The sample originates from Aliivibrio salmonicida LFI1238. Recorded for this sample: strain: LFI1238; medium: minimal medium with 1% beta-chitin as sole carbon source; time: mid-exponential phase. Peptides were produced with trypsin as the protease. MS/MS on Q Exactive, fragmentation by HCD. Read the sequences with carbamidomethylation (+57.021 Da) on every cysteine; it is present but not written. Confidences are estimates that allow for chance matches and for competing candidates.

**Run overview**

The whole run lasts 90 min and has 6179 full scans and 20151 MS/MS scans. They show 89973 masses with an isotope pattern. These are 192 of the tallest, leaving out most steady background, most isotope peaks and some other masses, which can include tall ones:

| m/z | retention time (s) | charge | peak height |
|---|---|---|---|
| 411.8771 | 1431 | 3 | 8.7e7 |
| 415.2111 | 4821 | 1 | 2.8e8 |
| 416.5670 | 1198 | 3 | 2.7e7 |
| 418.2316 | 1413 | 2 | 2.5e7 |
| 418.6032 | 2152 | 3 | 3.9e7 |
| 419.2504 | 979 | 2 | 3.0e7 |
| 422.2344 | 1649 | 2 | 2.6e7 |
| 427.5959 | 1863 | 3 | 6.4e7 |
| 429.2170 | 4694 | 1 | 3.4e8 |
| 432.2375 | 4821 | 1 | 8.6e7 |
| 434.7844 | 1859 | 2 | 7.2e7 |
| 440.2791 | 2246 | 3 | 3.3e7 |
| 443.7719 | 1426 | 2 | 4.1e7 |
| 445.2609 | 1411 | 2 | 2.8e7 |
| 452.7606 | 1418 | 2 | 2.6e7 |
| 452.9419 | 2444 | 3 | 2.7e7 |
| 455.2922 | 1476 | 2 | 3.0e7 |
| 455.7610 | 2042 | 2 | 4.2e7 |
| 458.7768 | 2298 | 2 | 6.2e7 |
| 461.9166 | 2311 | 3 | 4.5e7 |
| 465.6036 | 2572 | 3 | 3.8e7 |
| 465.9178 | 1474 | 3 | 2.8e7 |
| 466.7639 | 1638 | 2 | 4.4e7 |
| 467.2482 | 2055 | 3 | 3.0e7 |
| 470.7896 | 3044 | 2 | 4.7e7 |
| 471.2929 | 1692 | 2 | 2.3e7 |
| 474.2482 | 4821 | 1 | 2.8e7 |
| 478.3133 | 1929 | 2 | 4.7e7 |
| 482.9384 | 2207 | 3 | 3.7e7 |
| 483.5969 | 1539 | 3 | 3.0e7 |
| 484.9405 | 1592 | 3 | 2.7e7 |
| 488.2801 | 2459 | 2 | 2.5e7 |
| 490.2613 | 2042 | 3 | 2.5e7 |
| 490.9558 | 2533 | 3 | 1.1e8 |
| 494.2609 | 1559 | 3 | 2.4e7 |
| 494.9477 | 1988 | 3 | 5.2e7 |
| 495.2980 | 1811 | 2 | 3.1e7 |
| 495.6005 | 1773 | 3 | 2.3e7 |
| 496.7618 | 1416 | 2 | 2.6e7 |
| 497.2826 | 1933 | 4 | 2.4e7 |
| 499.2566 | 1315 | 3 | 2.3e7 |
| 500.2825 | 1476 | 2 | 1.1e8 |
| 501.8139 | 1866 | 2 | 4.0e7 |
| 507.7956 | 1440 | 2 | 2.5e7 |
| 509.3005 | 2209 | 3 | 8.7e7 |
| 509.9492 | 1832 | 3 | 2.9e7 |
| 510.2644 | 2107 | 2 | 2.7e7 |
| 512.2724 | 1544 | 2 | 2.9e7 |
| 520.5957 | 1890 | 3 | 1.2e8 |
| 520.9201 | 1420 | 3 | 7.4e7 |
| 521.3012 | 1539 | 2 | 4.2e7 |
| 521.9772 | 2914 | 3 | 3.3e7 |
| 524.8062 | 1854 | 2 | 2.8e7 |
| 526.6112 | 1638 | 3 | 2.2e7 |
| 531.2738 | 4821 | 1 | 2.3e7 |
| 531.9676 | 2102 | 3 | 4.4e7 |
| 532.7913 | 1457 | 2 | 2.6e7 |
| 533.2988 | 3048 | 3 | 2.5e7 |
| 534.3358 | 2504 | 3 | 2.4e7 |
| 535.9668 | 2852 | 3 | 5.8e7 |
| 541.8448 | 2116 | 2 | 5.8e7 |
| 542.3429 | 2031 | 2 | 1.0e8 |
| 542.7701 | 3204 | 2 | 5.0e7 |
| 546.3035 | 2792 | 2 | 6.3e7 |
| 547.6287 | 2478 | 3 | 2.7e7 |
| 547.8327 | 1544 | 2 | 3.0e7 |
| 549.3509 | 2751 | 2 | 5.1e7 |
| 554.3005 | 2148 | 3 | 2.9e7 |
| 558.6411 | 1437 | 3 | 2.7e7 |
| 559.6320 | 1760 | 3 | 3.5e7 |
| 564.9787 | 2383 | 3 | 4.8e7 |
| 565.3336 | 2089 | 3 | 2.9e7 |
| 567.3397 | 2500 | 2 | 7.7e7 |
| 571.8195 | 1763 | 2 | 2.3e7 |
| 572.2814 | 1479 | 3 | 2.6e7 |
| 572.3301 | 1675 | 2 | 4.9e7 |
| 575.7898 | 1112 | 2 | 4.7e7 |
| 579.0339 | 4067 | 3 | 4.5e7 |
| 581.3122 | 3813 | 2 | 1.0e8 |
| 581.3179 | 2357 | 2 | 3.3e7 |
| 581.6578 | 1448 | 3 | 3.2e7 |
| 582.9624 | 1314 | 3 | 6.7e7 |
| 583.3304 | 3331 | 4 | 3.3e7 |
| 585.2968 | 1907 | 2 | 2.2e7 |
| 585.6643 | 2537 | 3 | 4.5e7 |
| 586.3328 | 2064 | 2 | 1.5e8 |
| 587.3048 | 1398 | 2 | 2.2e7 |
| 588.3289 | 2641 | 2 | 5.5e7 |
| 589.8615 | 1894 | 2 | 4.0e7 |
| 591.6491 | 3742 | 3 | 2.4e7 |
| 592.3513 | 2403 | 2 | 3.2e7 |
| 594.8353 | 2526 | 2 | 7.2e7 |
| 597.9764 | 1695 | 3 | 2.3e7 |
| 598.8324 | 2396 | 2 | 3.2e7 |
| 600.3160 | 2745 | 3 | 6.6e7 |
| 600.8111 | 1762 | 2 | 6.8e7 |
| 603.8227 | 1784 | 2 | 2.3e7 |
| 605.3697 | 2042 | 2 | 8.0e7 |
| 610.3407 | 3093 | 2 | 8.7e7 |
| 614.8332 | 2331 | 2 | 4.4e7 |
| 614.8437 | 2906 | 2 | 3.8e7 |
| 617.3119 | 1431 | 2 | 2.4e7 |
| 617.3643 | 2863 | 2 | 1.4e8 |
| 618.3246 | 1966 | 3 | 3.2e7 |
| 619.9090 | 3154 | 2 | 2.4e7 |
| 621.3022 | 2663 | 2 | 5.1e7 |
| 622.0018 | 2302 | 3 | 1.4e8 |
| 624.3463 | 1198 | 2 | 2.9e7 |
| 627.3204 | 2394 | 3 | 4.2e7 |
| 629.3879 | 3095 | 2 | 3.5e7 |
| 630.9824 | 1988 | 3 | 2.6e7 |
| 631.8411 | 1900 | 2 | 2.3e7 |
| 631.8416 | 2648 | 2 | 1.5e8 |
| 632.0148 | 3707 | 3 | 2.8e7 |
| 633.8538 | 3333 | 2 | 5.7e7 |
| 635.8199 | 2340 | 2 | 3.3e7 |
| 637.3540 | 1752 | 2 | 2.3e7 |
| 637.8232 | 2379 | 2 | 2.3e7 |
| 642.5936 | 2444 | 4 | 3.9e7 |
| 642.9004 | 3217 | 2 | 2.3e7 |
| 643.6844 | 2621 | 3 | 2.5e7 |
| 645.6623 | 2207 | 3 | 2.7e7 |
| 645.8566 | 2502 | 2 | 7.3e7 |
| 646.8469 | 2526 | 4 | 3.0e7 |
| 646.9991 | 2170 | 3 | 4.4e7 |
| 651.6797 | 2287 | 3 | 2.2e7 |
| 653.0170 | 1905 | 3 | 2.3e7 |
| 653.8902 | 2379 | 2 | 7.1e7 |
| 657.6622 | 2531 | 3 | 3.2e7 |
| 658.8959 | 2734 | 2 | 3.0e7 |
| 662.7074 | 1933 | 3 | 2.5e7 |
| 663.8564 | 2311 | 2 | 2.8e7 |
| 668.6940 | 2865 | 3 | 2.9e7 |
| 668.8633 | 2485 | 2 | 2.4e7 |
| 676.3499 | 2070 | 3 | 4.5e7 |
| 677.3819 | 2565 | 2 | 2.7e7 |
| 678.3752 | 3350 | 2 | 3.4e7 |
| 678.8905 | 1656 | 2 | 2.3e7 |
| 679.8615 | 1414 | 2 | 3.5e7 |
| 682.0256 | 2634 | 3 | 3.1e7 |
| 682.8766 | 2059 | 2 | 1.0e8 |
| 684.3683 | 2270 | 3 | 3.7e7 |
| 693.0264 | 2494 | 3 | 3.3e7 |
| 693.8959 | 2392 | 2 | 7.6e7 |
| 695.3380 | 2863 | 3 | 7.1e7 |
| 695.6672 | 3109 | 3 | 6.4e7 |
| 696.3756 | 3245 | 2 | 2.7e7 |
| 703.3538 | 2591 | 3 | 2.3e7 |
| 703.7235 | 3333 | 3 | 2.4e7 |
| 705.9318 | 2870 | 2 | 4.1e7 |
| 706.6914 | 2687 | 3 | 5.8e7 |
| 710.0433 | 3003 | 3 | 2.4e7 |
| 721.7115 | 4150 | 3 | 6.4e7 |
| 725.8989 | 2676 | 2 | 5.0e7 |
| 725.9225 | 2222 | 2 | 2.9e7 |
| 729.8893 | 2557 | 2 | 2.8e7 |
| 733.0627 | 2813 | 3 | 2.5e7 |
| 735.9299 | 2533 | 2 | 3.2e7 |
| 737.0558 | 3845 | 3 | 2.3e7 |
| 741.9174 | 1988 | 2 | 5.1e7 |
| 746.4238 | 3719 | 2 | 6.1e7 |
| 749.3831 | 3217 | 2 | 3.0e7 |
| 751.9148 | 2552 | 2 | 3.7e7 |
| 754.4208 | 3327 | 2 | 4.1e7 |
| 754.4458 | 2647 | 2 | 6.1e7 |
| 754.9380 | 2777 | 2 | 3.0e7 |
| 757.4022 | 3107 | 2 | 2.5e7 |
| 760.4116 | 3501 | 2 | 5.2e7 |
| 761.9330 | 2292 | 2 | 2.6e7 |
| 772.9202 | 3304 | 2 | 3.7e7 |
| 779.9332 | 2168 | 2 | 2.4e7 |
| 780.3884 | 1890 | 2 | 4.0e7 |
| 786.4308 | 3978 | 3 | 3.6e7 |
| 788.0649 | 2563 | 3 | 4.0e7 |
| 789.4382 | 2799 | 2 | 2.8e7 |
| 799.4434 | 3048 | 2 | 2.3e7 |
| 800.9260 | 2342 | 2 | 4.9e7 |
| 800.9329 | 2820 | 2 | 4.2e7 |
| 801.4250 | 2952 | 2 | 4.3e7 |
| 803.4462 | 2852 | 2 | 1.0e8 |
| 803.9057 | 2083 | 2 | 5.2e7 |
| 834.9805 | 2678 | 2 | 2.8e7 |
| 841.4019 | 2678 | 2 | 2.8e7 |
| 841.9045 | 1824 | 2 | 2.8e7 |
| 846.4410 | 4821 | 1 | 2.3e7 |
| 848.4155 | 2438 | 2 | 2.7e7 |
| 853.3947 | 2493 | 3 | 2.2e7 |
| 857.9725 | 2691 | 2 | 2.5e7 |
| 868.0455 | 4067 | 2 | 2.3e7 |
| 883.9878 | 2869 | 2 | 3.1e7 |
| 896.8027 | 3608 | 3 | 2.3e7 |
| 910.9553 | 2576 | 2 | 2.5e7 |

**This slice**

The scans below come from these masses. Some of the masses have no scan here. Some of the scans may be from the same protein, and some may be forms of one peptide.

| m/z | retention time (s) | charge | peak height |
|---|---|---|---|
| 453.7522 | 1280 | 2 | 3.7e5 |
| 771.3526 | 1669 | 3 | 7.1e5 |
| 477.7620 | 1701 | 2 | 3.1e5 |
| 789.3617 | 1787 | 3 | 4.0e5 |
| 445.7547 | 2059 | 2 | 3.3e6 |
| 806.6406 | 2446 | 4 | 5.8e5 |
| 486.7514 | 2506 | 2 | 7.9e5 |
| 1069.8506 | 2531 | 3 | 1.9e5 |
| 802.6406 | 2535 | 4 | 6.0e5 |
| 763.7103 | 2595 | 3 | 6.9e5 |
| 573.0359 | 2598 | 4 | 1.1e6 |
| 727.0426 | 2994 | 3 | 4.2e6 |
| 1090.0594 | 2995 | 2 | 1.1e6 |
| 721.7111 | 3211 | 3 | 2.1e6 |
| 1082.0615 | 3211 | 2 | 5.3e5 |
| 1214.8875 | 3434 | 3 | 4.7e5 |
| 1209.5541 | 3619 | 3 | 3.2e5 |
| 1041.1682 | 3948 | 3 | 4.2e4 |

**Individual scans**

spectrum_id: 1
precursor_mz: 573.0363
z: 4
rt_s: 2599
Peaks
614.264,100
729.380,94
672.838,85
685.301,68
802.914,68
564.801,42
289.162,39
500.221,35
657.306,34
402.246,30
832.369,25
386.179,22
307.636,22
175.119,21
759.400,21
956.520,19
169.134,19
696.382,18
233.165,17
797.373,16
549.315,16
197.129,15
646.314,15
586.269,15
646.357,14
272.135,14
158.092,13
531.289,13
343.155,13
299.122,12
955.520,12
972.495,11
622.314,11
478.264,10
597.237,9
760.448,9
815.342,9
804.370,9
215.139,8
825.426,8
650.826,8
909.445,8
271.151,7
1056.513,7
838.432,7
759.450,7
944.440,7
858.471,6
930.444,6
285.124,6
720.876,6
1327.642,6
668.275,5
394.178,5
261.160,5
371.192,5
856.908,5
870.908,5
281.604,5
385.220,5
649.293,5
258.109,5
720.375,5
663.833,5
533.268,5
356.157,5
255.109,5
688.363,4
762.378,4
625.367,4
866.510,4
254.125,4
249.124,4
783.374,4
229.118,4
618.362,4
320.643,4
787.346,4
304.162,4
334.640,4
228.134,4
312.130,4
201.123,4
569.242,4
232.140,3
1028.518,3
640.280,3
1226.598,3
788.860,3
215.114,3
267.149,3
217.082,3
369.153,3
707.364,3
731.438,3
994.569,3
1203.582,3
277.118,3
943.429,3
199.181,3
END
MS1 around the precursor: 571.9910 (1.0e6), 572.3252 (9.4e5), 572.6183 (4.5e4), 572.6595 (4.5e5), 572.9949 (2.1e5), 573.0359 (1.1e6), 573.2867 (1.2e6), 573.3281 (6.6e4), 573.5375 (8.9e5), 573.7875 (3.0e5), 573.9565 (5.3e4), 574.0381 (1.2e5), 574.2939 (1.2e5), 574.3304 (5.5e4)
Peaks accounted for: y1 at 175.12 | y2 at 232.14 | y3 at 289.16 | y4 at 402.25 | y5 at 549.32 | y6 at 696.38 | y7 at 825.43 | y8 at 972.50 | y9^2 at 564.80 | y10^2 at 622.31 | y11^2 at 672.84 | y12^2 at 729.38 | y13^2 at 802.91 | y14^2 at 838.43 | b2 at 271.15 | b3 at 386.18 | b4 at 500.22 | b5 at 614.26 | b5^2 at 307.64 | b6 at 685.30 | b6^2 at 343.16 | b7 at 832.37 | b13^2 at 797.37 | b14^2 at 870.91 | b15^2 at 944.44 | y1-NH3 at 158.09 | y2-NH3 at 215.11 | y3-NH3 at 272.14 | y4-NH3 at 385.22 | y10-NH3 at 1226.60 | y11-NH3 at 1327.64 | y11-H2O^2 at 663.83 | y12-H2O^2 at 720.38 | b2-NH3 at 254.13 | b3-NH3 at 369.15 | b5-NH3 at 597.24 | b5-NH3^2 at 299.12 | b6-NH3 at 668.28 | b6-NH3^2 at 334.64 | b7-NH3 at 815.34 | b13-NH3^2 at 788.86 | a5 at 586.27 | a6 at 657.31 | a7 at 804.37 | int(IT-H2O) at 197.13 | int(IT) at 215.14 | int(TD) at 217.08 | int(IGG) at 228.13 | int(FI-CO) at 233.17 | int(FE-CO) at 249.12 | int(FI) at 261.16 | int(FE) at 277.12 | y12-H2O^2 iso1 at 720.88
Peptide call: RNDNNAFITDRFEFFIGGR (0.99)
Apparently also in the isolation window: KFAGELLPVIDNLER/3 at m/z 571.99, with y2 at 304.16 | y4 at 531.29 | b5 at 533.27 | y5 at 646.31 | b6 at 646.36 | y6 at 759.40 | y7 at 858.47 | y8 at 955.52

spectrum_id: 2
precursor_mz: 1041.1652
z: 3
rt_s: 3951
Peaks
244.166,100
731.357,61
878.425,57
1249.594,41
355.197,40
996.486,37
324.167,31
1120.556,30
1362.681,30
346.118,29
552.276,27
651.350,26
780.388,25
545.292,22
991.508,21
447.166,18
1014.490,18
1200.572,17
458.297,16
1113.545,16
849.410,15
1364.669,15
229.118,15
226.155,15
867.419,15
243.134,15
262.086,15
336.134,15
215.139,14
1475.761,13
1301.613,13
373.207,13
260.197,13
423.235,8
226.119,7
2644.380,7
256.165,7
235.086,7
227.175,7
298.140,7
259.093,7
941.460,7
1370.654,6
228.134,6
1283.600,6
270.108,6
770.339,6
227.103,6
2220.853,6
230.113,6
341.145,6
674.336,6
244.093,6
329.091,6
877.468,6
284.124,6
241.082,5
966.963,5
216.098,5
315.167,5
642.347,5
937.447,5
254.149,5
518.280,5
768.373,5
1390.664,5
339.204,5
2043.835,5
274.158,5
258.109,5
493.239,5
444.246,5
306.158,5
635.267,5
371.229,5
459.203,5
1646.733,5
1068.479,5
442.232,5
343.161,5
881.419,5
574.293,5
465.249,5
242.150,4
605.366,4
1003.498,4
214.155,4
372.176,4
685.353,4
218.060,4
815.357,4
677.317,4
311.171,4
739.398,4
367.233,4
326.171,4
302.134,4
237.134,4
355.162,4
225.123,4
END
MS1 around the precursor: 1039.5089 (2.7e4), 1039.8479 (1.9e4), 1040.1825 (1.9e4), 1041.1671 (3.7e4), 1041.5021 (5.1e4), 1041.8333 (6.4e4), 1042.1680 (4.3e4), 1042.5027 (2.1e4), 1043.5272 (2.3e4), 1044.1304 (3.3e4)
Peaks accounted for: y2 at 244.17 | y3 at 373.21 | y4 at 444.25 | y5 at 545.29 | y6 at 674.34 | y7 at 731.36 | y8 at 878.43 | y9 at 991.51 | y10 at 1120.56 | y11 at 1249.59 | y12 at 1362.68 | y13 at 1475.76 | b3 at 324.17 | b4 at 423.24 | b5 at 552.28 | b6 at 651.35 | b7 at 780.39 | b8 at 867.42 | b9 at 1014.49 | b10 at 1200.57 | b11 at 1301.61 | b14 at 1646.73 | y2-H2O at 226.16 | y3-H2O at 355.20 | y24-H2O^2 at 1390.66 | b3-H2O at 306.16 | b8-H2O at 849.41 | b9-H2O at 996.49 | b11-H2O at 1283.60 | b14-NH3^2 at 815.36 | int(QL-CO) at 214.16 | int(LE-CO) at 215.14 | int(CG) at 218.06 | int(LE-H2O) at 225.12 | int(EP) at 227.10 | int(LL) at 227.18 | int(VE) at 229.12 | int(VH) at 237.13 | int(EE-H2O) at 241.08 | int(QL) at 242.15 | int(LE) at 243.13 | int(EE) at 259.09 | int(TC) at 262.09 | int(ETA-H2O) at 284.12 | int(AEP) at 298.14 | int(ETA) at 302.13 | int(CGQ) at 346.12 | int(LEE) at 372.18 | int(TCGQ) at 447.17 | int(CGQL) at 459.20 | int(VHVE) at 465.25
Peptide call: SVHVEVESFWTCGQLLEEIFGETAEPK (0.99)

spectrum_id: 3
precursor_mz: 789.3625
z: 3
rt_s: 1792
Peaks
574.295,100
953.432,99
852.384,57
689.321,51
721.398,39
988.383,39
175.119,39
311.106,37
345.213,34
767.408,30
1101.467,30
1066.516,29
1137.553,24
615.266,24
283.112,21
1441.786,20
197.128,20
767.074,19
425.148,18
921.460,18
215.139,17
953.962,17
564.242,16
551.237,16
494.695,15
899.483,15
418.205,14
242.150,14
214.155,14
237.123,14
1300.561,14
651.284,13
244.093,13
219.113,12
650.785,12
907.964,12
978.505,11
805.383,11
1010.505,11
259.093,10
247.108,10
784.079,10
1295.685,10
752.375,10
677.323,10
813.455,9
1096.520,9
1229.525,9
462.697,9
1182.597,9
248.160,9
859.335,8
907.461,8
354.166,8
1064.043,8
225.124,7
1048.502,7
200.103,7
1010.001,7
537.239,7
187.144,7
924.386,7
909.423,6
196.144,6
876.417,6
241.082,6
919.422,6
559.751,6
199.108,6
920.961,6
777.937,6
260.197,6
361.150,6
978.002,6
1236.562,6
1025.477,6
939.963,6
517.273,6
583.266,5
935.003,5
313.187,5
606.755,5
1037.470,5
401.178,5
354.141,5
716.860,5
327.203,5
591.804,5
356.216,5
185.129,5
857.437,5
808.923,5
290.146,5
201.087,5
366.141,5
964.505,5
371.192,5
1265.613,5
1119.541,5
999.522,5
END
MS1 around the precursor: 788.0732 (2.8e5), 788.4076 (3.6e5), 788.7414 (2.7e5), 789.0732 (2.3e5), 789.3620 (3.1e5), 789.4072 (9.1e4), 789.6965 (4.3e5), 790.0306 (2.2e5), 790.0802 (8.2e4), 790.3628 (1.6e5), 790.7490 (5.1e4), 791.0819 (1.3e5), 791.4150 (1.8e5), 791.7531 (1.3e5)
Peaks accounted for: y1 at 175.12 | y2 at 290.15 | y3 at 418.21 | y4 at 517.27 | y5 at 574.30 | y6 at 689.32 | y7 at 852.38 | y8 at 953.43 | y9 at 1066.52 | y10 at 1137.55 | y11 at 1265.61 | b2 at 311.11 | b3 at 425.15 | b7 at 859.34 | b8 at 988.38 | b8^2 at 494.70 | b9 at 1101.47 | b9^2 at 551.24 | b10 at 1229.53 | b10^2 at 615.27 | b11 at 1300.56 | b11^2 at 650.79 | y3-NH3 at 401.18 | y9-H2O at 1048.50 | y10-H2O at 1119.54 | b2-CH4SO at 247.11 | b3-CH4SO at 361.15 | b8-CH4SO at 924.39 | b9-CH4SO at 1037.47 | b10-NH3^2 at 606.76 | b11-CH4SO at 1236.56 | a2 at 283.11 | int(AL) at 185.13 | int(LT-CO) at 187.14 | int(LT-H2O) at 197.13 | int(QA) at 200.10 | int(AE) at 201.09 | int(IQ-CO) at 214.16 | int(LT) at 215.14 | int(IQ) at 242.15 | int(QD) at 244.09 | int(IQA) at 313.19 | int(EIQ) at 371.19 | int(PEHAE) at 564.24 | int(PEHAEI) at 677.32 | b11^2 iso1 at 651.28
Peptide call: M[Oxidation]YNPEHAEIQALTYDGVQDR (0.99)

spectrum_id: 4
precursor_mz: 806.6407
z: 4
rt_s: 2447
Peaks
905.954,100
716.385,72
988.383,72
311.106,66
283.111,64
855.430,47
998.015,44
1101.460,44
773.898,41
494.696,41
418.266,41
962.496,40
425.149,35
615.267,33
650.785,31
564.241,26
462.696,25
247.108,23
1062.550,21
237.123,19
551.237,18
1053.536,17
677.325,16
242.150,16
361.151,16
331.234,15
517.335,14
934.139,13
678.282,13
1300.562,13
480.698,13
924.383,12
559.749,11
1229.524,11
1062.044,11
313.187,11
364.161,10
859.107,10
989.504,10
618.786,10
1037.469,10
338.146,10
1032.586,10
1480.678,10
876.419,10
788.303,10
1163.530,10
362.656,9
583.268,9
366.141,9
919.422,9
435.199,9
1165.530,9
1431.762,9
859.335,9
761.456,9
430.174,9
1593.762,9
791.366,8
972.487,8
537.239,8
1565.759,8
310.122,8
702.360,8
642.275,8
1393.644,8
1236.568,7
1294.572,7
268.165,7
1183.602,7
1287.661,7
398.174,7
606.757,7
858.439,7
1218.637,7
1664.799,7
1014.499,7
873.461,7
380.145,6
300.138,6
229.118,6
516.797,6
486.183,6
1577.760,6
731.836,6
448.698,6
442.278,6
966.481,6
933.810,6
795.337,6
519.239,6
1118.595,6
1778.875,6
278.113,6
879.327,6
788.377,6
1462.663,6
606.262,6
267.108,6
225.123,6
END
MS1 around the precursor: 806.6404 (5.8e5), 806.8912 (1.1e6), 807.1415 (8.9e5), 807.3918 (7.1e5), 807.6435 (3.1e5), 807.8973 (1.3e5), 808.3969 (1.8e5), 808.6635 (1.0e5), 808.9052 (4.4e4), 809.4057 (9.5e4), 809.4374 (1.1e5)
Relative to scan 3, this peptide measures about 857.47 Da heavier. The peaks in common include scan 3's b8, b8^2, b9, b9^2, b10, b10^2, b11 and b11^2. Shifted by that mass: that scan's y1 to 1032.59 (y9 here), y5 to 1431.76 (y13 here).
Peaks accounted for: y3 at 331.23 | y4 at 418.27 | y5 at 517.34 | y7 at 761.46 | y9 at 1032.59 | y9^2 at 516.80 | y13 at 1431.76 | y13^2 at 716.39 | y14^2 at 773.90 | y15^2 at 855.43 | y16^2 at 905.95 | y17^2 at 962.50 | y18^2 at 998.02 | y19^2 at 1062.04 | y20^2 at 1118.60 | y23^3 at 858.44 | y25^3 at 933.81 | b2 at 311.11 | b3 at 425.15 | b6 at 788.30 | b7 at 859.34 | b7^2 at 430.17 | b8 at 988.38 | b8^2 at 494.70 | b9 at 1101.46 | b9^2 at 551.24 | b10 at 1229.52 | b10^2 at 615.27 | b11 at 1300.56 | b11^2 at 650.79 | y18-NH3^2 at 989.50 | y19-NH3^2 at 1053.54 | b2-CH4SO at 247.11 | b3-CH4SO at 361.15 | b7-CH4SO at 795.34 | b8-CH4SO at 924.38 | b8-NH3^2 at 486.18 | b9-CH4SO at 1037.47 | b10-H2O^2 at 606.26 | b10-NH3^2 at 606.76 | b11-CH4SO at 1236.57 | b11-NH3^2 at 642.28 | b20-H2O^2 at 1165.53 | a2 at 283.11 | int(DL) at 229.12 | int(IQ) at 242.15 | int(EH) at 267.11 | int(YN) at 278.11 | int(IQA) at 313.19 | int(EHA) at 338.15 | int(PEH) at 364.16 | int(TYD) at 380.15 | int(PEHA) at 435.20 | int(PEHAE) at 564.24 | int(PEHAEI) at 677.33 | y25^3 iso1 at 934.14 | y19^2 iso1 at 1062.55
Peptide call: M[Oxidation]YNPEHAEIQALTYDGVQDRDLMVSIAK (0.99)

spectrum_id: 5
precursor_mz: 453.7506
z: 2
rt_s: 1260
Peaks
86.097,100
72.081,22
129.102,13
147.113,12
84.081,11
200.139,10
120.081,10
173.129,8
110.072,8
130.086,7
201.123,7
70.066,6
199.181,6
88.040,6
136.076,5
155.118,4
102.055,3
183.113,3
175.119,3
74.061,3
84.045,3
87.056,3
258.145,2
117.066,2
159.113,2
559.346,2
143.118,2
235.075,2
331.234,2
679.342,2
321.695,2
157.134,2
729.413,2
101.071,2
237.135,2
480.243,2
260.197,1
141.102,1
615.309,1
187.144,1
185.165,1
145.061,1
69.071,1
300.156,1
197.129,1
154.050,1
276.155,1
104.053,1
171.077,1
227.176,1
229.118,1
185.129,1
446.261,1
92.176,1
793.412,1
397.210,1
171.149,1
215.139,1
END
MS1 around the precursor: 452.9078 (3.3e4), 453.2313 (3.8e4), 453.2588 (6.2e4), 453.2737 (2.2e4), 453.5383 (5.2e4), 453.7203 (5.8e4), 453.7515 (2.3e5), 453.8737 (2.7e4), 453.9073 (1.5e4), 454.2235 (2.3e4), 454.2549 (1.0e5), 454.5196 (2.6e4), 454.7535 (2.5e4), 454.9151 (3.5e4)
Peaks accounted for: y1 at 147.11 | y2 at 260.20 | y3 at 331.23 | y4 at 446.26 | y5 at 559.35 | y7 at 793.41 | y7^2 at 397.21 | b2 at 201.12 | y1-H2O at 129.10 | y1-NH3 at 130.09 | y7-CH4SO at 729.41 | b2-H2O at 183.11 | a2 at 173.13 | int(AI-CO) at 157.13 | int(AI) at 185.13 | int(LD) at 229.12 | int(SM[Oxidation]) at 235.08 | int(LDA) at 300.16 | immonium K-NH3 at 84.08 | immonium L/I at 86.10 | immonium D at 88.04 | immonium M at 104.05
Peptide call: LSM[Oxidation]LDAIK (0.99)

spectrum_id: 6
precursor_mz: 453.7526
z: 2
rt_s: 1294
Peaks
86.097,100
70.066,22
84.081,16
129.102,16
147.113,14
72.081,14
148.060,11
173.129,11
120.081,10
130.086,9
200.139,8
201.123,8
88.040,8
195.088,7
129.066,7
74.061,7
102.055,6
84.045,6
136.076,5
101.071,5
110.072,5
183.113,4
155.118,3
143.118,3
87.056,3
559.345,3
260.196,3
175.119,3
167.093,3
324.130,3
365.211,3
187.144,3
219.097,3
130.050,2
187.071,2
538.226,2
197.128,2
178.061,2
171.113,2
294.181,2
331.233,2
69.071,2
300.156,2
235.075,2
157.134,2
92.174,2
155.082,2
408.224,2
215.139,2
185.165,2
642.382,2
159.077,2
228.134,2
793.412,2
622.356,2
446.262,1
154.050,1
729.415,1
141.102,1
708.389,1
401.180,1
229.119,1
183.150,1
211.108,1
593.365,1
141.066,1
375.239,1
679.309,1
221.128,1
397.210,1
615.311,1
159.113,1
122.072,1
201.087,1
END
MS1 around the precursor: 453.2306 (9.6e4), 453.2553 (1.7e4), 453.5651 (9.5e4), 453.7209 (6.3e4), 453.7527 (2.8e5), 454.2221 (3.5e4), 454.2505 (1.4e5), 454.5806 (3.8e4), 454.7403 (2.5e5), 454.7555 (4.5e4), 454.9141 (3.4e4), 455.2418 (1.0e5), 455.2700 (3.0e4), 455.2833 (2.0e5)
Same precursor as scan 5. The peaks in common include that scan's b2, y1, y2, y3, y4, y5, y7 and y7^2.
Peaks accounted for: y1 at 147.11 | y2 at 260.20 | y3 at 331.23 | y4 at 446.26 | y5 at 559.35 | y7 at 793.41 | y7^2 at 397.21 | b2 at 201.12 | y1-H2O at 129.10 | y1-NH3 at 130.09 | y6-CH4SO at 642.38 | y7-CH4SO at 729.42 | y7-CH4SO^2 at 365.21 | b2-H2O at 183.11 | a2 at 173.13 | int(LDA) at 300.16 | immonium K-NH3 at 84.08 | immonium L/I at 86.10 | immonium D at 88.04
Peptide call: LSM[Oxidation]LDAIK (0.99)

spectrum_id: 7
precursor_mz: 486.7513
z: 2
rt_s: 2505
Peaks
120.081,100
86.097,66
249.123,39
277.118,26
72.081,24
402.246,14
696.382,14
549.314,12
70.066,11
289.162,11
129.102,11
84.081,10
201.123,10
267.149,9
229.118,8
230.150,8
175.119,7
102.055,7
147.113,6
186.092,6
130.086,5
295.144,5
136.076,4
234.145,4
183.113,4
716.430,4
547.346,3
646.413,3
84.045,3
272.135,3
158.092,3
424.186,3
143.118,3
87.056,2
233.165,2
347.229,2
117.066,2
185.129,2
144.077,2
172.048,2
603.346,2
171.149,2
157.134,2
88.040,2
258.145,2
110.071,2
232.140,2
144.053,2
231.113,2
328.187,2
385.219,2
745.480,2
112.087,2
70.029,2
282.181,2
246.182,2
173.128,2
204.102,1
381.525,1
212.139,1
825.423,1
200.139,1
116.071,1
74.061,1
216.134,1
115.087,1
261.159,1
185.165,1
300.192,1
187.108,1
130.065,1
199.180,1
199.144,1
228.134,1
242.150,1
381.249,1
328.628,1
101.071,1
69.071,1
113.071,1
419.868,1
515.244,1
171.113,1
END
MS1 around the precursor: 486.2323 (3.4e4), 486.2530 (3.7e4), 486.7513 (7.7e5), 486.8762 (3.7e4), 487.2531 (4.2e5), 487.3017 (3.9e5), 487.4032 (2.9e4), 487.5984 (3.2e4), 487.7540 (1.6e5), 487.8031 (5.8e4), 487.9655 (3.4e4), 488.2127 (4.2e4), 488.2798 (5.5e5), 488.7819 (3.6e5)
Compared with scan 1, the neutral mass is about 1316.63 Da lighter. Recurring here: that scan's y1, y2, y3, y4, y5, y6 and y7.
Peaks accounted for: y1 at 175.12 | y2 at 232.14 | y3 at 289.16 | y4 at 402.25 | y5 at 549.31 | y6 at 696.38 | y7 at 825.42 | b2 at 277.12 | b3 at 424.19 | y1-NH3 at 158.09 | y3-NH3 at 272.14 | y4-NH3 at 385.22 | a2 at 249.12 | int(IG-CO) at 143.12 | int(IG) at 171.11 | int(IGG) at 228.13 | int(FI-CO) at 233.17 | int(FI) at 261.16 | int(FF-CO) at 267.15 | int(FF) at 295.14 | immonium E-H2O at 84.05 | immonium L/I at 86.10 | immonium E at 102.06 | immonium R-NH3 at 112.09 | immonium F at 120.08
Peptide call: FEFFIGGR (0.99)
Apparently also in the isolation window: LDVVSILSK/2 at m/z 487.30, with y1 at 147.11 | b2 at 229.12 | y2 at 234.15 | b3 at 328.19 | y3 at 347.23 | y5 at 547.35 | y6 at 646.41 | y7 at 745.48

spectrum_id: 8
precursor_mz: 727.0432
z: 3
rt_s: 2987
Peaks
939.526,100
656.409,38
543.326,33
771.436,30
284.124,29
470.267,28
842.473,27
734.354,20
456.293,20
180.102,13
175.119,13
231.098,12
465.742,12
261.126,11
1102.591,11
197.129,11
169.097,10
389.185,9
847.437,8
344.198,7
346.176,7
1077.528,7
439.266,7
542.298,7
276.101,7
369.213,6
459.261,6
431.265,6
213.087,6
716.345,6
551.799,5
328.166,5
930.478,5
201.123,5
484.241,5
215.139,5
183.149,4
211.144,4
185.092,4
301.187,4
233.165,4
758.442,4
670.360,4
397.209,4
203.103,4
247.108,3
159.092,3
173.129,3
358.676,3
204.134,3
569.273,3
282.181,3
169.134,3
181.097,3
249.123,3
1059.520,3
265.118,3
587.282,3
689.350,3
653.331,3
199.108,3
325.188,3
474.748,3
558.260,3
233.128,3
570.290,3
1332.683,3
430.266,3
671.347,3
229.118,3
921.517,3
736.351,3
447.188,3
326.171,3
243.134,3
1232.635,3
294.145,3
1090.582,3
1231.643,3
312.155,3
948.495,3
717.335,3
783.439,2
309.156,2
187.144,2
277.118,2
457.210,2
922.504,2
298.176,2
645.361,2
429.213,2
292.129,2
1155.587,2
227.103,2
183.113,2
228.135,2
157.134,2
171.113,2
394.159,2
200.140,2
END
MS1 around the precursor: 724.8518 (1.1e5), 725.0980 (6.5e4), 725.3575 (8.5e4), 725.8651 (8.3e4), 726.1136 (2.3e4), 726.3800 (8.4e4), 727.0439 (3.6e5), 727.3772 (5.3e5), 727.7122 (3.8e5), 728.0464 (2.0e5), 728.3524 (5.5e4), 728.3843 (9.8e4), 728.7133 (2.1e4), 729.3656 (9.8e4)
Peaks accounted for: y1 at 175.12 | y4 at 456.29 | y5 at 543.33 | y6 at 656.41 | y7 at 771.44 | y8 at 842.47 | y9 at 939.53 | y9^2 at 470.27 | y10 at 1102.59 | y10^2 at 551.80 | y11 at 1231.64 | y12 at 1332.68 | y18^3 at 689.35 | b2 at 261.13 | b3 at 389.19 | b5 at 587.28 | b6 at 734.35 | b7 at 847.44 | b8 at 948.50 | b9 at 1077.53 | y4-NH3 at 439.27 | y9-H2O at 921.52 | y9-NH3 at 922.50 | b2-CH4SO at 197.13 | b3-CH4SO at 325.19 | b5-H2O at 569.27 | b6-CH4SO at 670.36 | b6-H2O at 716.35 | b6-NH3 at 717.34 | b7-CH4SO at 783.44 | b8-H2O at 930.48 | b9-H2O at 1059.52 | int(PA) at 169.10 | int(PT-CO) at 171.11 | int(IS-CO) at 173.13 | int(PT-H2O) at 181.10 | int(IS-H2O) at 183.11 | int(PL-CO) at 183.15 | int(SP) at 185.09 | int(IT-CO) at 187.14 | int(PT) at 199.11 | int(IS) at 201.12 | int(TE-CO) at 203.10 | int(PL) at 211.14 | int(TE-H2O) at 213.09 | int(IT) at 215.14 | int(DI) at 229.12 | int(TE) at 231.10 | int(TF) at 249.12 | int(M[Oxidation]Q) at 276.10 | int(PLA) at 282.18 | int(PAD) at 284.12 | int(ISP) at 298.18 | int(PTF-H2O) at 328.17 | int(PTF) at 346.18 | int(SPLA) at 369.21 | int(TEY) at 394.16 | int(PADI) at 397.21 | int(YPAD) at 447.19 | int(PTFI) at 459.26 | int(PADIS) at 484.24 | y11 iso1 at 1232.64
Peptide call: LM[Oxidation]QPTFITEYPADISPLAR (0.99)

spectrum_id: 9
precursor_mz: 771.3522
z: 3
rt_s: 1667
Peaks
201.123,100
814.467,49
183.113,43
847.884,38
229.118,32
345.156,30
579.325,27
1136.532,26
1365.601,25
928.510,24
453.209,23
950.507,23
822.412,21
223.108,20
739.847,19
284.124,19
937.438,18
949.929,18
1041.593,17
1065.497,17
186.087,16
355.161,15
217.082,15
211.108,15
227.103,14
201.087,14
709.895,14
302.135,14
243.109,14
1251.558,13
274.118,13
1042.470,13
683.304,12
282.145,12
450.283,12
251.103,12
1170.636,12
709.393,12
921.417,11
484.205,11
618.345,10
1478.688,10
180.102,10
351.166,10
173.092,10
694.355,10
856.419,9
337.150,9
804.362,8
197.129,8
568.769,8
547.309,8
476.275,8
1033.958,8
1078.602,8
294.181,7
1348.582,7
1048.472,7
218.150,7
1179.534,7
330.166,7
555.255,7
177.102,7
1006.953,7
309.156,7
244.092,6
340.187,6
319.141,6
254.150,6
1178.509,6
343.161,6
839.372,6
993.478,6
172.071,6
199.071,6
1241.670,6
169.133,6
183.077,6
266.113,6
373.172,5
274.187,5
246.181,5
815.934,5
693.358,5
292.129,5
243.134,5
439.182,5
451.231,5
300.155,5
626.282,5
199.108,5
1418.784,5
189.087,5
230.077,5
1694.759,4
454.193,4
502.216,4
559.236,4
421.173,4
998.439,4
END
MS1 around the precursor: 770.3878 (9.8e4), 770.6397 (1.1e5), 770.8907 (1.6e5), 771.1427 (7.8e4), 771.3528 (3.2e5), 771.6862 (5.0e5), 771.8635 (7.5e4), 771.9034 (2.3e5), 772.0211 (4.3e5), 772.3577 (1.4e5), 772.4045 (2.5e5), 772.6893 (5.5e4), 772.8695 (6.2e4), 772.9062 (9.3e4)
Peaks accounted for: y2 at 294.18 | y3 at 450.28 | y4 at 579.33 | y5 at 694.36 | y6 at 822.41 | y7 at 937.44 | y8 at 1065.50 | y9 at 1136.53 | y9^2 at 568.77 | y10 at 1251.56 | y10^2 at 626.28 | y11 at 1365.60 | y11^2 at 683.30 | y12 at 1478.69 | y12^2 at 739.85 | y13^2 at 804.36 | y14 at 1694.76 | y14^2 at 847.88 | y15^2 at 921.42 | y16^2 at 949.93 | y17^2 at 1006.95 | y18^2 at 1042.47 | b2 at 229.12 | b3 at 300.16 | y8-NH3 at 1048.47 | y11-NH3 at 1348.58 | y14-NH3^2 at 839.37 | y17-NH3^2 at 998.44 | y18-NH3^2 at 1033.96 | b2-H2O at 211.11 | b3-H2O at 282.15 | b5-H2O at 453.21 | b5-NH3 at 454.19 | a2 at 201.12 | int(NG) at 172.07 | int(AN) at 186.09 | int(SE-CO) at 189.09 | int(SE-H2O) at 199.07 | int(SE) at 217.08 | int(ND) at 230.08 | int(ANG) at 243.11 | int(EL) at 243.13 | int(QD) at 244.09 | int(GFS-H2O) at 274.12 | int(GFS) at 292.13 | int(NGF) at 319.14 | int(SEL) at 330.17 | int(LND) at 343.16 | int(GFSE) at 421.17
Peptide call: EVANGFSELNDAQDQDERFK (0.99)
Apparently also in the isolation window: EATAELNPVAATEVK/2 at m/z 771.90, with b2 at 201.09 | y2 at 246.18 | b3 at 302.14 | b4 at 373.17 | b5 at 502.22 | y5 at 547.31 | y6 at 618.35 | y8 at 814.47 | y9 at 928.51 | y10 at 1041.59 | y11 at 1170.64 | y12 at 1241.67

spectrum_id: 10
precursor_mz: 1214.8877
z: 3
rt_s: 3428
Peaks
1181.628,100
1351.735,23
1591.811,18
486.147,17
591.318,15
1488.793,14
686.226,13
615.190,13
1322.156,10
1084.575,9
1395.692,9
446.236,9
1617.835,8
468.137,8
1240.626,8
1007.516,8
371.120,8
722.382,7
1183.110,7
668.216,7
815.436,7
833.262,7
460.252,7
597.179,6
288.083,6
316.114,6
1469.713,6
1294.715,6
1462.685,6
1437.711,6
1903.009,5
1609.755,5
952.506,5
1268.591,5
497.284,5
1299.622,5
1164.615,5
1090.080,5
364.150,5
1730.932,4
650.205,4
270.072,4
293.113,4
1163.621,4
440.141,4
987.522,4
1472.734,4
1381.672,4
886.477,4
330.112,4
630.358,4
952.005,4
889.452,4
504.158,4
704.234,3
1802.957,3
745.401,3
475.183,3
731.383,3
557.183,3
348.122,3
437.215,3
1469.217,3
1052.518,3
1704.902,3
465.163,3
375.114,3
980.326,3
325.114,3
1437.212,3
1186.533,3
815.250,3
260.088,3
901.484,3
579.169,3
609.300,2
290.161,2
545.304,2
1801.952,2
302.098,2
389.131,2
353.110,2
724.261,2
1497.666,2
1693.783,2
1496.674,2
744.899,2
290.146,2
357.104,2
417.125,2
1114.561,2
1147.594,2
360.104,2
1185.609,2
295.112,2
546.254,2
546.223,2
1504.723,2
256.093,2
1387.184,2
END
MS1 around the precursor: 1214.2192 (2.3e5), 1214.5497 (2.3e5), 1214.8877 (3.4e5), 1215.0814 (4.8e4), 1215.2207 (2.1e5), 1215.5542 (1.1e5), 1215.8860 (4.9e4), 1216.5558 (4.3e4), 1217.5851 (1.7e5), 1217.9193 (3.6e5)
Peaks accounted for: y2 at 290.15 | y4 at 460.25 | y6 at 630.36 | y8 at 815.44 | y9 at 886.48 | y10 at 987.52 | y11 at 1084.58 | y12 at 1181.63 | y12^2 at 591.32 | y13 at 1294.72 | y14 at 1351.74 | y15 at 1488.79 | y15^2 at 744.90 | y16 at 1617.84 | y17 at 1730.93 | y18 at 1801.95 | y18^2 at 901.48 | y19 at 1903.01 | y19^2 at 952.01 | y21^2 at 1090.08 | y22^2 at 1147.59 | y23^2 at 1183.11 | y24^2 at 1240.63 | y25^2 at 1322.16 | y26^2 at 1395.69 | y27^2 at 1469.22 | y28^2 at 1504.72 | b4 at 389.13 | b5 at 504.16 | b7 at 704.23 | y12-H2O at 1163.62 | y26-NH3^2 at 1387.18 | y27-CH4SO^2 at 1437.21 | y28-CH4SO^2 at 1472.73 | b3-H2O at 256.09 | b4-H2O at 371.12 | b5-H2O at 486.15 | b6-H2O at 615.19 | b7-H2O at 686.23 | b8-H2O at 833.26 | b9-H2O at 980.33 | int(SGD) at 260.09 | int(GDD) at 288.08 | int(M[Oxidation]F) at 295.11 | int(DAD) at 302.10 | int(DEA) at 316.11 | int(EAM[Oxidation]-H2O) at 330.11 | int(EAM[Oxidation]) at 348.12 | int(DDE) at 360.10 | int(SGDD) at 375.11 | int(GDDE) at 417.13 | int(LEHG) at 437.22 | int(YDAD) at 465.16 | y15^2 iso1 at 745.40 | y19^2 iso1 at 952.51 | y12-H2O iso1 at 1164.62 | y27-CH4SO^2 iso1 at 1437.71 | y27^2 iso1 at 1469.71 | y18 iso1 at 1802.96
Peptide call: ESGDDEAM[Oxidation]FYDADYITALEHGLPPTAGQGIGIDR at M+2 (0.99)

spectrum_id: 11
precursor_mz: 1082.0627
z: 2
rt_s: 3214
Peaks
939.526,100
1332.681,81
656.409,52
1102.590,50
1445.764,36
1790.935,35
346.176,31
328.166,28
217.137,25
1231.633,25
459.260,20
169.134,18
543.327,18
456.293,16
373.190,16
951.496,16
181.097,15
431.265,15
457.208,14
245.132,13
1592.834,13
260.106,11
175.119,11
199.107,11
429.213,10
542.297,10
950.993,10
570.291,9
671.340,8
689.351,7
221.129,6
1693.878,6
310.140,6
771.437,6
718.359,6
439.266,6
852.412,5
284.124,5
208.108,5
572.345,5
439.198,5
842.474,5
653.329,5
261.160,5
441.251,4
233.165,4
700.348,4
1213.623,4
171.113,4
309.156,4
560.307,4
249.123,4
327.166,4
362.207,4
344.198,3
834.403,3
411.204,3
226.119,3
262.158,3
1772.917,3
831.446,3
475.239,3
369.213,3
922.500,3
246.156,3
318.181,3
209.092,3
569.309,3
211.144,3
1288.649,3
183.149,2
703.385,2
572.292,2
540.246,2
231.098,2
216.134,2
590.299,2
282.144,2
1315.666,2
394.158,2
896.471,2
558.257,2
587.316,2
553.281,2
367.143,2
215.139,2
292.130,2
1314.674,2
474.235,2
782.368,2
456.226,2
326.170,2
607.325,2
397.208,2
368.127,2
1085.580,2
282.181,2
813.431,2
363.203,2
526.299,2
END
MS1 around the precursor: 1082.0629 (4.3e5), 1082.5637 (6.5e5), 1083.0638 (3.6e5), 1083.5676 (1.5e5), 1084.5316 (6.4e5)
Relative to scan 8, this peptide measures about 16.00 Da lighter. The peaks in common include that scan's y5, y6, y7, y8, y9, y10, y11 and y12. Moved by the same mass: that scan's b2 to 245.13, b3 to 373.19, b6 to 718.36, b7 to 831.45.
Peaks accounted for: y1 at 175.12 | y2 at 246.16 | y4 at 456.29 | y5 at 543.33 | y6 at 656.41 | y7 at 771.44 | y8 at 842.47 | y9 at 939.53 | y10 at 1102.59 | y11 at 1231.63 | y12 at 1332.68 | y13 at 1445.76 | y14 at 1592.83 | y15 at 1693.88 | y16 at 1790.94 | b2 at 245.13 | b3 at 373.19 | b6 at 718.36 | b7 at 831.45 | y4-NH3 at 439.27 | y5-NH3 at 526.30 | y9-NH3 at 922.50 | y11-H2O at 1213.62 | y12-H2O at 1314.67 | y16-H2O at 1772.92 | y17-H2O^2 at 950.99 | b5-H2O at 553.28 | b6-H2O at 700.35 | b7-H2O at 813.43 | a2 at 217.14 | int(PT-CO) at 171.11 | int(PT-H2O) at 181.10 | int(PL-CO) at 183.15 | int(PT) at 199.11 | int(PL) at 211.14 | int(IT) at 215.14 | int(TF-CO) at 221.13 | int(QP) at 226.12 | int(TE) at 231.10 | int(FI-CO) at 233.17 | int(TF) at 249.12 | int(MQ) at 260.11 | int(FI) at 261.16 | int(PLA) at 282.18 | int(PAD) at 284.12 | int(QPT-H2O) at 309.16 | int(QPT) at 327.17 | int(PTF-H2O) at 328.17 | int(TFI-H2O) at 344.20 | int(PTF) at 346.18 | int(TFI) at 362.21 | int(SPLA) at 369.21 | int(TEY) at 394.16 | int(PADI) at 397.21 | int(PTFI) at 459.26 | int(QPTF) at 474.24 | int(PTFIT) at 560.31 | int(PTFITE) at 689.35 | y17-H2O^2 iso1 at 951.50
Peptide call: LMQPTFITEYPADISPLAR (0.99)

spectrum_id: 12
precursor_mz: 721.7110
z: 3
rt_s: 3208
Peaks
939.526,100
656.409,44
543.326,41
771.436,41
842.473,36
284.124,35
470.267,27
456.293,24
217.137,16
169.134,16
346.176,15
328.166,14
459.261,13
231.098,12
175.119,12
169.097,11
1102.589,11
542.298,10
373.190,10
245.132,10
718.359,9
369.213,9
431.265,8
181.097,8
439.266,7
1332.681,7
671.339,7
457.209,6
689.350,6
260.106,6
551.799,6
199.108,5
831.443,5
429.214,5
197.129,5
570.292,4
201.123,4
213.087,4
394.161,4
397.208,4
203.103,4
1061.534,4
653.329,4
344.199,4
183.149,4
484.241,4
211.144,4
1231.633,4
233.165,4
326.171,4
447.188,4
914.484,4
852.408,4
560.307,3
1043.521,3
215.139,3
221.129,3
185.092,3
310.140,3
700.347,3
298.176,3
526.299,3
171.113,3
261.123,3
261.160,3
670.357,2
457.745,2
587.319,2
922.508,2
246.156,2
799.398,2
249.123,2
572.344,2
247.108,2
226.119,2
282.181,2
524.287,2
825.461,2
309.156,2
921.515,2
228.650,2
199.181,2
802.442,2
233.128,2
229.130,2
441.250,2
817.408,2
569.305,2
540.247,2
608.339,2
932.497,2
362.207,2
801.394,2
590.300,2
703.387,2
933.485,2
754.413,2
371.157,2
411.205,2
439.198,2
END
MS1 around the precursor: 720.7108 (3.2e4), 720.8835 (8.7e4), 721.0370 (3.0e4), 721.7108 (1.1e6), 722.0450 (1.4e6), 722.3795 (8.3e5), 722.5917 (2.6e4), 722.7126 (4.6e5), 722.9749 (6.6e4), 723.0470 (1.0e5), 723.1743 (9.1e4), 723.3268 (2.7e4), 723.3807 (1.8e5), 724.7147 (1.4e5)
Same neutral mass as scan 11, at another charge and at about the same time. The peaks in common include that scan's y5, y6, y7, y8, y9, y10, y11 and y12.
Peaks accounted for: y1 at 175.12 | y2 at 246.16 | y4 at 456.29 | y4^2 at 228.65 | y5 at 543.33 | y6 at 656.41 | y7 at 771.44 | y8 at 842.47 | y9 at 939.53 | y9^2 at 470.27 | y10 at 1102.59 | y10^2 at 551.80 | y11 at 1231.63 | y12 at 1332.68 | b2 at 245.13 | b3 at 373.19 | b6 at 718.36 | b7 at 831.44 | b8 at 932.50 | b9 at 1061.53 | y2-NH3 at 229.13 | y4-NH3 at 439.27 | y5-NH3 at 526.30 | y7-NH3 at 754.41 | y9-H2O at 921.52 | y9-NH3 at 922.51 | b6-H2O at 700.35 | b8-H2O at 914.48 | b9-H2O at 1043.52 | a2 at 217.14 | int(PA) at 169.10 | int(PT-CO) at 171.11 | int(PT-H2O) at 181.10 | int(PL-CO) at 183.15 | int(SP) at 185.09 | int(IT-H2O) at 197.13 | int(PT) at 199.11 | int(IS) at 201.12 | int(TE-CO) at 203.10 | int(PL) at 211.14 | int(TE-H2O) at 213.09 | int(IT) at 215.14 | int(TF-CO) at 221.13 | int(QP) at 226.12 | int(TE) at 231.10 | int(YP-CO) at 233.13 | int(FI-CO) at 233.17 | int(TF) at 249.12 | int(MQ) at 260.11 | int(YP) at 261.12 | int(FI) at 261.16 | int(PLA) at 282.18 | int(PAD) at 284.12 | int(ISP) at 298.18 | int(PTF-H2O) at 328.17 | int(TFI-H2O) at 344.20 | int(PTF) at 346.18 | int(TFI) at 362.21 | int(SPLA) at 369.21 | int(TEY) at 394.16 | int(PADI) at 397.21 | int(YPAD) at 447.19 | int(PTFI) at 459.26 | int(PADIS) at 484.24 | int(PTFIT) at 560.31 | int(PTFITE) at 689.35
Peptide call: LMQPTFITEYPADISPLAR (0.99)

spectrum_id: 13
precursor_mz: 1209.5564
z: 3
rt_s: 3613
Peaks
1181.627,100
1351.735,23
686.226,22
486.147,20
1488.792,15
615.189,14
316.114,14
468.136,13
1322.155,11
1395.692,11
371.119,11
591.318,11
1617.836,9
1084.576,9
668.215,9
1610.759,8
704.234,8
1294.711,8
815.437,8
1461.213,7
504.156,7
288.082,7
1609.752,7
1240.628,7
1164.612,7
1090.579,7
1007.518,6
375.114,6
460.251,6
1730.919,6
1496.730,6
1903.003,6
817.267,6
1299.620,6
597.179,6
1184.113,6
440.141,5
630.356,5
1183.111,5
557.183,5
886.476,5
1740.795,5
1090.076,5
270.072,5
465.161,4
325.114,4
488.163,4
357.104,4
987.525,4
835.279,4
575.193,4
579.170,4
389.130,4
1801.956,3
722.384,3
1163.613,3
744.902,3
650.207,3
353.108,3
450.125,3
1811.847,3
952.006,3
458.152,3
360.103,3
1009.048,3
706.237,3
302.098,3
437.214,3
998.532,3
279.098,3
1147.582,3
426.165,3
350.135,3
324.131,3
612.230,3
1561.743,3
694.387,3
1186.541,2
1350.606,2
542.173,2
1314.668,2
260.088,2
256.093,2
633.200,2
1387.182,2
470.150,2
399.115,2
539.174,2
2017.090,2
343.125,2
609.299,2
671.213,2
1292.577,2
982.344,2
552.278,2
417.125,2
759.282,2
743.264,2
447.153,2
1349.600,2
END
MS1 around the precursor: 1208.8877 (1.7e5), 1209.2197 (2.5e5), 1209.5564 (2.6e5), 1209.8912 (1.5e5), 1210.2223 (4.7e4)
Peaks accounted for: y4 at 460.25 | y6 at 630.36 | y8 at 815.44 | y9 at 886.48 | y10 at 987.53 | y11 at 1084.58 | y12 at 1181.63 | y12^2 at 591.32 | y13 at 1294.71 | y14 at 1351.74 | y15 at 1488.79 | y15^2 at 744.90 | y16 at 1617.84 | y17 at 1730.92 | y18 at 1801.96 | y19 at 1903.00 | y19^2 at 952.01 | y21^2 at 1090.08 | y23^2 at 1183.11 | y24^2 at 1240.63 | y25^2 at 1322.16 | y26^2 at 1395.69 | y27^2 at 1461.21 | y28^2 at 1496.73 | b4 at 389.13 | b5 at 504.16 | b6 at 633.20 | b7 at 704.23 | b8 at 835.28 | b9 at 982.34 | y12-H2O at 1163.61 | y26-NH3^2 at 1387.18 | y30-H2O^2 at 1609.75 | b3-H2O at 256.09 | b4-H2O at 371.12 | b5-H2O at 486.15 | b6-H2O at 615.19 | b7-H2O at 686.23 | b8-H2O at 817.27 | int(SGD) at 260.09 | int(YD) at 279.10 | int(GDD) at 288.08 | int(DAD) at 302.10 | int(DEA) at 316.11 | int(EHG) at 324.13 | int(YDA) at 350.14 | int(DDE) at 360.10 | int(SGDD) at 375.11 | int(GDDE) at 417.13 | int(FYD) at 426.17 | int(LEHG) at 437.21 | int(DEAM) at 447.15 | int(YDAD) at 465.16 | int(PPTAGQ) at 552.28 | y21^2 iso1 at 1090.58 | y12-H2O iso1 at 1164.61
Peptide call: ESGDDEAMFYDADYITALEHGLPPTAGQGIGIDR at M+2 (0.99)

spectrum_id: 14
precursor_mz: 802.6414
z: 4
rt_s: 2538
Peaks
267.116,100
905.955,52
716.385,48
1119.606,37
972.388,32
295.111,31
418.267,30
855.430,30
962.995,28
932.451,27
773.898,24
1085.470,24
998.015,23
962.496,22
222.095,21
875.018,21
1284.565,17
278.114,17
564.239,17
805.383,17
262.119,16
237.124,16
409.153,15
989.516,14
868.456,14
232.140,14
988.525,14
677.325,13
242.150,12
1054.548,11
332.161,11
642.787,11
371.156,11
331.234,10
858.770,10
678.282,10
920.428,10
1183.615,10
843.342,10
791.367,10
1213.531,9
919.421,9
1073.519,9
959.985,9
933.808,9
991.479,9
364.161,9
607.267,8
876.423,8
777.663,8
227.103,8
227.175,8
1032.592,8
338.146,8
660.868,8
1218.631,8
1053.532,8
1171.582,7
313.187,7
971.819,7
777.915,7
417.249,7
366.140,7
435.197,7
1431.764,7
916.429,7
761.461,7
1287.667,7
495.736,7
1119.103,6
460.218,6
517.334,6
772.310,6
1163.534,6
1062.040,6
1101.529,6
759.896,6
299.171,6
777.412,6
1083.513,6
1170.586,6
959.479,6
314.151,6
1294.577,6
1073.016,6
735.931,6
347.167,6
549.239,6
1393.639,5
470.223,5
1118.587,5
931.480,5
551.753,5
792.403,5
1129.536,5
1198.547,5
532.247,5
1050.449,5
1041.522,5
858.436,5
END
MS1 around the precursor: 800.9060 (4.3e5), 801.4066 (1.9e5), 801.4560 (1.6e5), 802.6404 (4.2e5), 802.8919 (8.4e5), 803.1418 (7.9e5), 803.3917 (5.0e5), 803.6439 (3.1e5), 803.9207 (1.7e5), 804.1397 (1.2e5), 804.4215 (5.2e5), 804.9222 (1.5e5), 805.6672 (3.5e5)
Compared with scan 4, the neutral mass is about 16.00 Da lighter. Recurring here: scan 4's y15^2, y16^2, y17^2, y18^2, y19^2, y20^2, y23^3 and y25^3. Shifted by that mass: that scan's b2 to 295.11, b3 to 409.15, b6 to 772.31, b7 to 843.34, b8 to 972.39.
Peaks accounted for: y3 at 331.23 | y4 at 418.27 | y5 at 517.33 | y7 at 761.46 | y9 at 1032.59 | y13 at 1431.76 | y13^2 at 716.39 | y14^2 at 773.90 | y15^2 at 855.43 | y16^2 at 905.96 | y17^2 at 962.50 | y18^2 at 998.02 | y19^2 at 1062.04 | y20^2 at 1118.59 | y22^2 at 1218.63 | y23^3 at 858.44 | y25^3 at 933.81 | y26^3 at 971.82 | b2 at 295.11 | b3 at 409.15 | b6 at 772.31 | b7 at 843.34 | b8 at 972.39 | b9 at 1085.47 | b10 at 1213.53 | b10^2 at 607.27 | b11 at 1284.57 | b11^2 at 642.79 | y19-NH3^2 at 1053.53 | a2 at 267.12 | int(PE) at 227.10 | int(IQ) at 242.15 | int(YN) at 278.11 | int(IQA) at 313.19 | int(EHA) at 338.15 | int(PEH) at 364.16 | int(PEHA) at 435.20 | int(PEHAE) at 564.24 | int(PEHAEI) at 677.33 | y23^3 iso1 at 858.77 | y17^2 iso1 at 963.00
Peptide call: MYNPEHAEIQALTYDGVQDRDLMVSIAK (0.99)

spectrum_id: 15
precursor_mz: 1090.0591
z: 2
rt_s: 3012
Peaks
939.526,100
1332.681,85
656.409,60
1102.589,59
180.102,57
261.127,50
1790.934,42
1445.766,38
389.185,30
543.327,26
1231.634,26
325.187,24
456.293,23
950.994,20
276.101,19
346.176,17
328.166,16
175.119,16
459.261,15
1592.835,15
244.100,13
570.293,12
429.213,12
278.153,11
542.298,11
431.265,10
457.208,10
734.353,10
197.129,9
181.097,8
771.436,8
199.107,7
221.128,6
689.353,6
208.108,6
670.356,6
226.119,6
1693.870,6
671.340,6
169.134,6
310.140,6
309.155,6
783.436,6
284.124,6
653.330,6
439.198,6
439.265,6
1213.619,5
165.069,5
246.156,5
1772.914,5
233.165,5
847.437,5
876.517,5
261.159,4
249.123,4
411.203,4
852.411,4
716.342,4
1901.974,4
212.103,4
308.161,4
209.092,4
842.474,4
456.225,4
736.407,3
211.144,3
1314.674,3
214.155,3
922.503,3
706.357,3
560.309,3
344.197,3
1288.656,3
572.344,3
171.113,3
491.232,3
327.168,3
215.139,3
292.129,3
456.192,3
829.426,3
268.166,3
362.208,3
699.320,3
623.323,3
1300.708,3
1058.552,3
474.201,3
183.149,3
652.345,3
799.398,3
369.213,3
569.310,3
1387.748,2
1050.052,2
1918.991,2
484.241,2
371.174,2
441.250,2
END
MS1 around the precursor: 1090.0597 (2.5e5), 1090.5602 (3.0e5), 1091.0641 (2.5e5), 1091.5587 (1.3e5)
The same neutral mass as scan 8, in a different charge state and at about the same time. Shared peaks include scan 8's y5, y6, y7, y8, y9, y10, y11 and y12.
Peaks accounted for: y1 at 175.12 | y2 at 246.16 | y4 at 456.29 | y5 at 543.33 | y6 at 656.41 | y7 at 771.44 | y8 at 842.47 | y9 at 939.53 | y10 at 1102.59 | y11 at 1231.63 | y12 at 1332.68 | y13 at 1445.77 | y14 at 1592.84 | y15 at 1693.87 | y16 at 1790.93 | y17 at 1918.99 | b2 at 261.13 | b3 at 389.19 | b6 at 734.35 | b7 at 847.44 | y4-NH3 at 439.27 | y9-NH3 at 922.50 | y11-H2O at 1213.62 | y12-H2O at 1314.67 | y16-H2O at 1772.91 | y17-NH3 at 1901.97 | y17-H2O^2 at 950.99 | b2-CH4SO at 197.13 | b3-CH4SO at 325.19 | b3-H2O at 371.17 | b6-CH4SO at 670.36 | b6-H2O at 716.34 | b7-CH4SO at 783.44 | b7-H2O at 829.43 | a6 at 706.36 | int(PT-CO) at 171.11 | int(PT-H2O) at 181.10 | int(PL-CO) at 183.15 | int(PT) at 199.11 | int(PL) at 211.14 | int(IT) at 215.14 | int(TF-CO) at 221.13 | int(QP) at 226.12 | int(FI-CO) at 233.17 | int(TF) at 249.12 | int(FI) at 261.16 | int(M[Oxidation]Q) at 276.10 | int(PAD) at 284.12 | int(QPT-H2O) at 309.16 | int(QPT) at 327.17 | int(PTF-H2O) at 328.17 | int(TFI-H2O) at 344.20 | int(PTF) at 346.18 | int(TFI) at 362.21 | int(SPLA) at 369.21 | int(PTFI) at 459.26 | int(M[Oxidation]QPT) at 474.20 | int(PADIS) at 484.24 | int(PTFIT) at 560.31 | int(PTFITE) at 689.35
Peptide call: LM[Oxidation]QPTFITEYPADISPLAR (0.99)

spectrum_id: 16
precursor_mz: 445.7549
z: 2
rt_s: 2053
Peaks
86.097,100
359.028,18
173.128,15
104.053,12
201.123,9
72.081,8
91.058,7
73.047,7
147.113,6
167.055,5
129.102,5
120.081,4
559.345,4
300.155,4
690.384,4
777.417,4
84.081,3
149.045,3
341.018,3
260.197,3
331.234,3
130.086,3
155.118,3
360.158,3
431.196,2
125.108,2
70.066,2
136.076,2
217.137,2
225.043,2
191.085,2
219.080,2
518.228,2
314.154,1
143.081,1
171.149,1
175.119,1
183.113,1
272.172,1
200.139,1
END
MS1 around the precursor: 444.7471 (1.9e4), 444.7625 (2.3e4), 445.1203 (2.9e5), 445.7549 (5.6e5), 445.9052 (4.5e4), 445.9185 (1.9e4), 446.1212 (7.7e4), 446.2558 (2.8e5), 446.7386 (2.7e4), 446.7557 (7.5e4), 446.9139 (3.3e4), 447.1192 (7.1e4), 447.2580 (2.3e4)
Compared with scan 5, the neutral mass is about 15.99 Da lighter. Recurring here: scan 5's b2, y1, y2, y3 and y5. Shifted by that mass: scan 5's y7 to 777.42.
Peaks accounted for: y1 at 147.11 | y2 at 260.20 | y3 at 331.23 | y5 at 559.35 | y6 at 690.38 | y7 at 777.42 | b2 at 201.12 | y1-H2O at 129.10 | y1-NH3 at 130.09 | b2-H2O at 183.11 | b3-H2O at 314.15 | a2 at 173.13 | int(SM-CO) at 191.09 | int(SM) at 219.08 | int(LDA) at 300.16 | int(MLD) at 360.16 | int(MLDA) at 431.20 | immonium K-NH3 at 84.08 | immonium L/I at 86.10 | immonium M at 104.05
Peptide call: LSMLDAIK (0.99)

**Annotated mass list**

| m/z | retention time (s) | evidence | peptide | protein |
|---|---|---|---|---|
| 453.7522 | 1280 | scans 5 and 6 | LSM[Oxidation]LDAIK | lysS |
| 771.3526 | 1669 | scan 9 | EVANGFSELNDAQDQDERFK | lysS |
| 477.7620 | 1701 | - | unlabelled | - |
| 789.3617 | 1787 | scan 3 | M[Oxidation]YNPEHAEIQALTYDGVQDR | lysS |
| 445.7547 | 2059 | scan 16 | LSMLDAIK | lysS |
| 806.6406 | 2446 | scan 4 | M[Oxidation]YNPEHAEIQALTYDGVQDRDLMVSIAK | lysS |
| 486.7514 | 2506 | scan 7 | FEFFIGGR | lysS |
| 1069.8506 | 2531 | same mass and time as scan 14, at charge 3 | MYNPEHAEIQALTYDGVQDRDLMVSIAK | lysS |
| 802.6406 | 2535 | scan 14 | MYNPEHAEIQALTYDGVQDRDLMVSIAK | lysS |
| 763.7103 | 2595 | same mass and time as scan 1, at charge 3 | RNDNNAFITDRFEFFIGGR | lysS |
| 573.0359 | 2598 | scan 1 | RNDNNAFITDRFEFFIGGR | lysS |
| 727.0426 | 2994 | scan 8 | LM[Oxidation]QPTFITEYPADISPLAR | lysS |
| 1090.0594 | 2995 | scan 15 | LM[Oxidation]QPTFITEYPADISPLAR | lysS |
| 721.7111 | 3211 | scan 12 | LMQPTFITEYPADISPLAR | lysS |
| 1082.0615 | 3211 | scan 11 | LMQPTFITEYPADISPLAR | lysS |
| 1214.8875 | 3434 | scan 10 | ESGDDEAM[Oxidation]FYDADYITALEHGLPPTAGQGIGIDR at M+2 | lysS |
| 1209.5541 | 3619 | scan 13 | ESGDDEAMFYDADYITALEHGLPPTAGQGIGIDR at M+2 | lysS |
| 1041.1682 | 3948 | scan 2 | SVHVEVESFWTCGQLLEEIFGETAEPK | lysS |

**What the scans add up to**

- Scans 1, 2, 3, 4, 5, 6, 7, 8, 9, 10, 11, 12, 13, 14, 15 and 16: 9 peptides of Lysine--tRNA ligase (lysS, B6EMX2). These scans cover residues 317-437 and 444-477 of its 501 residues.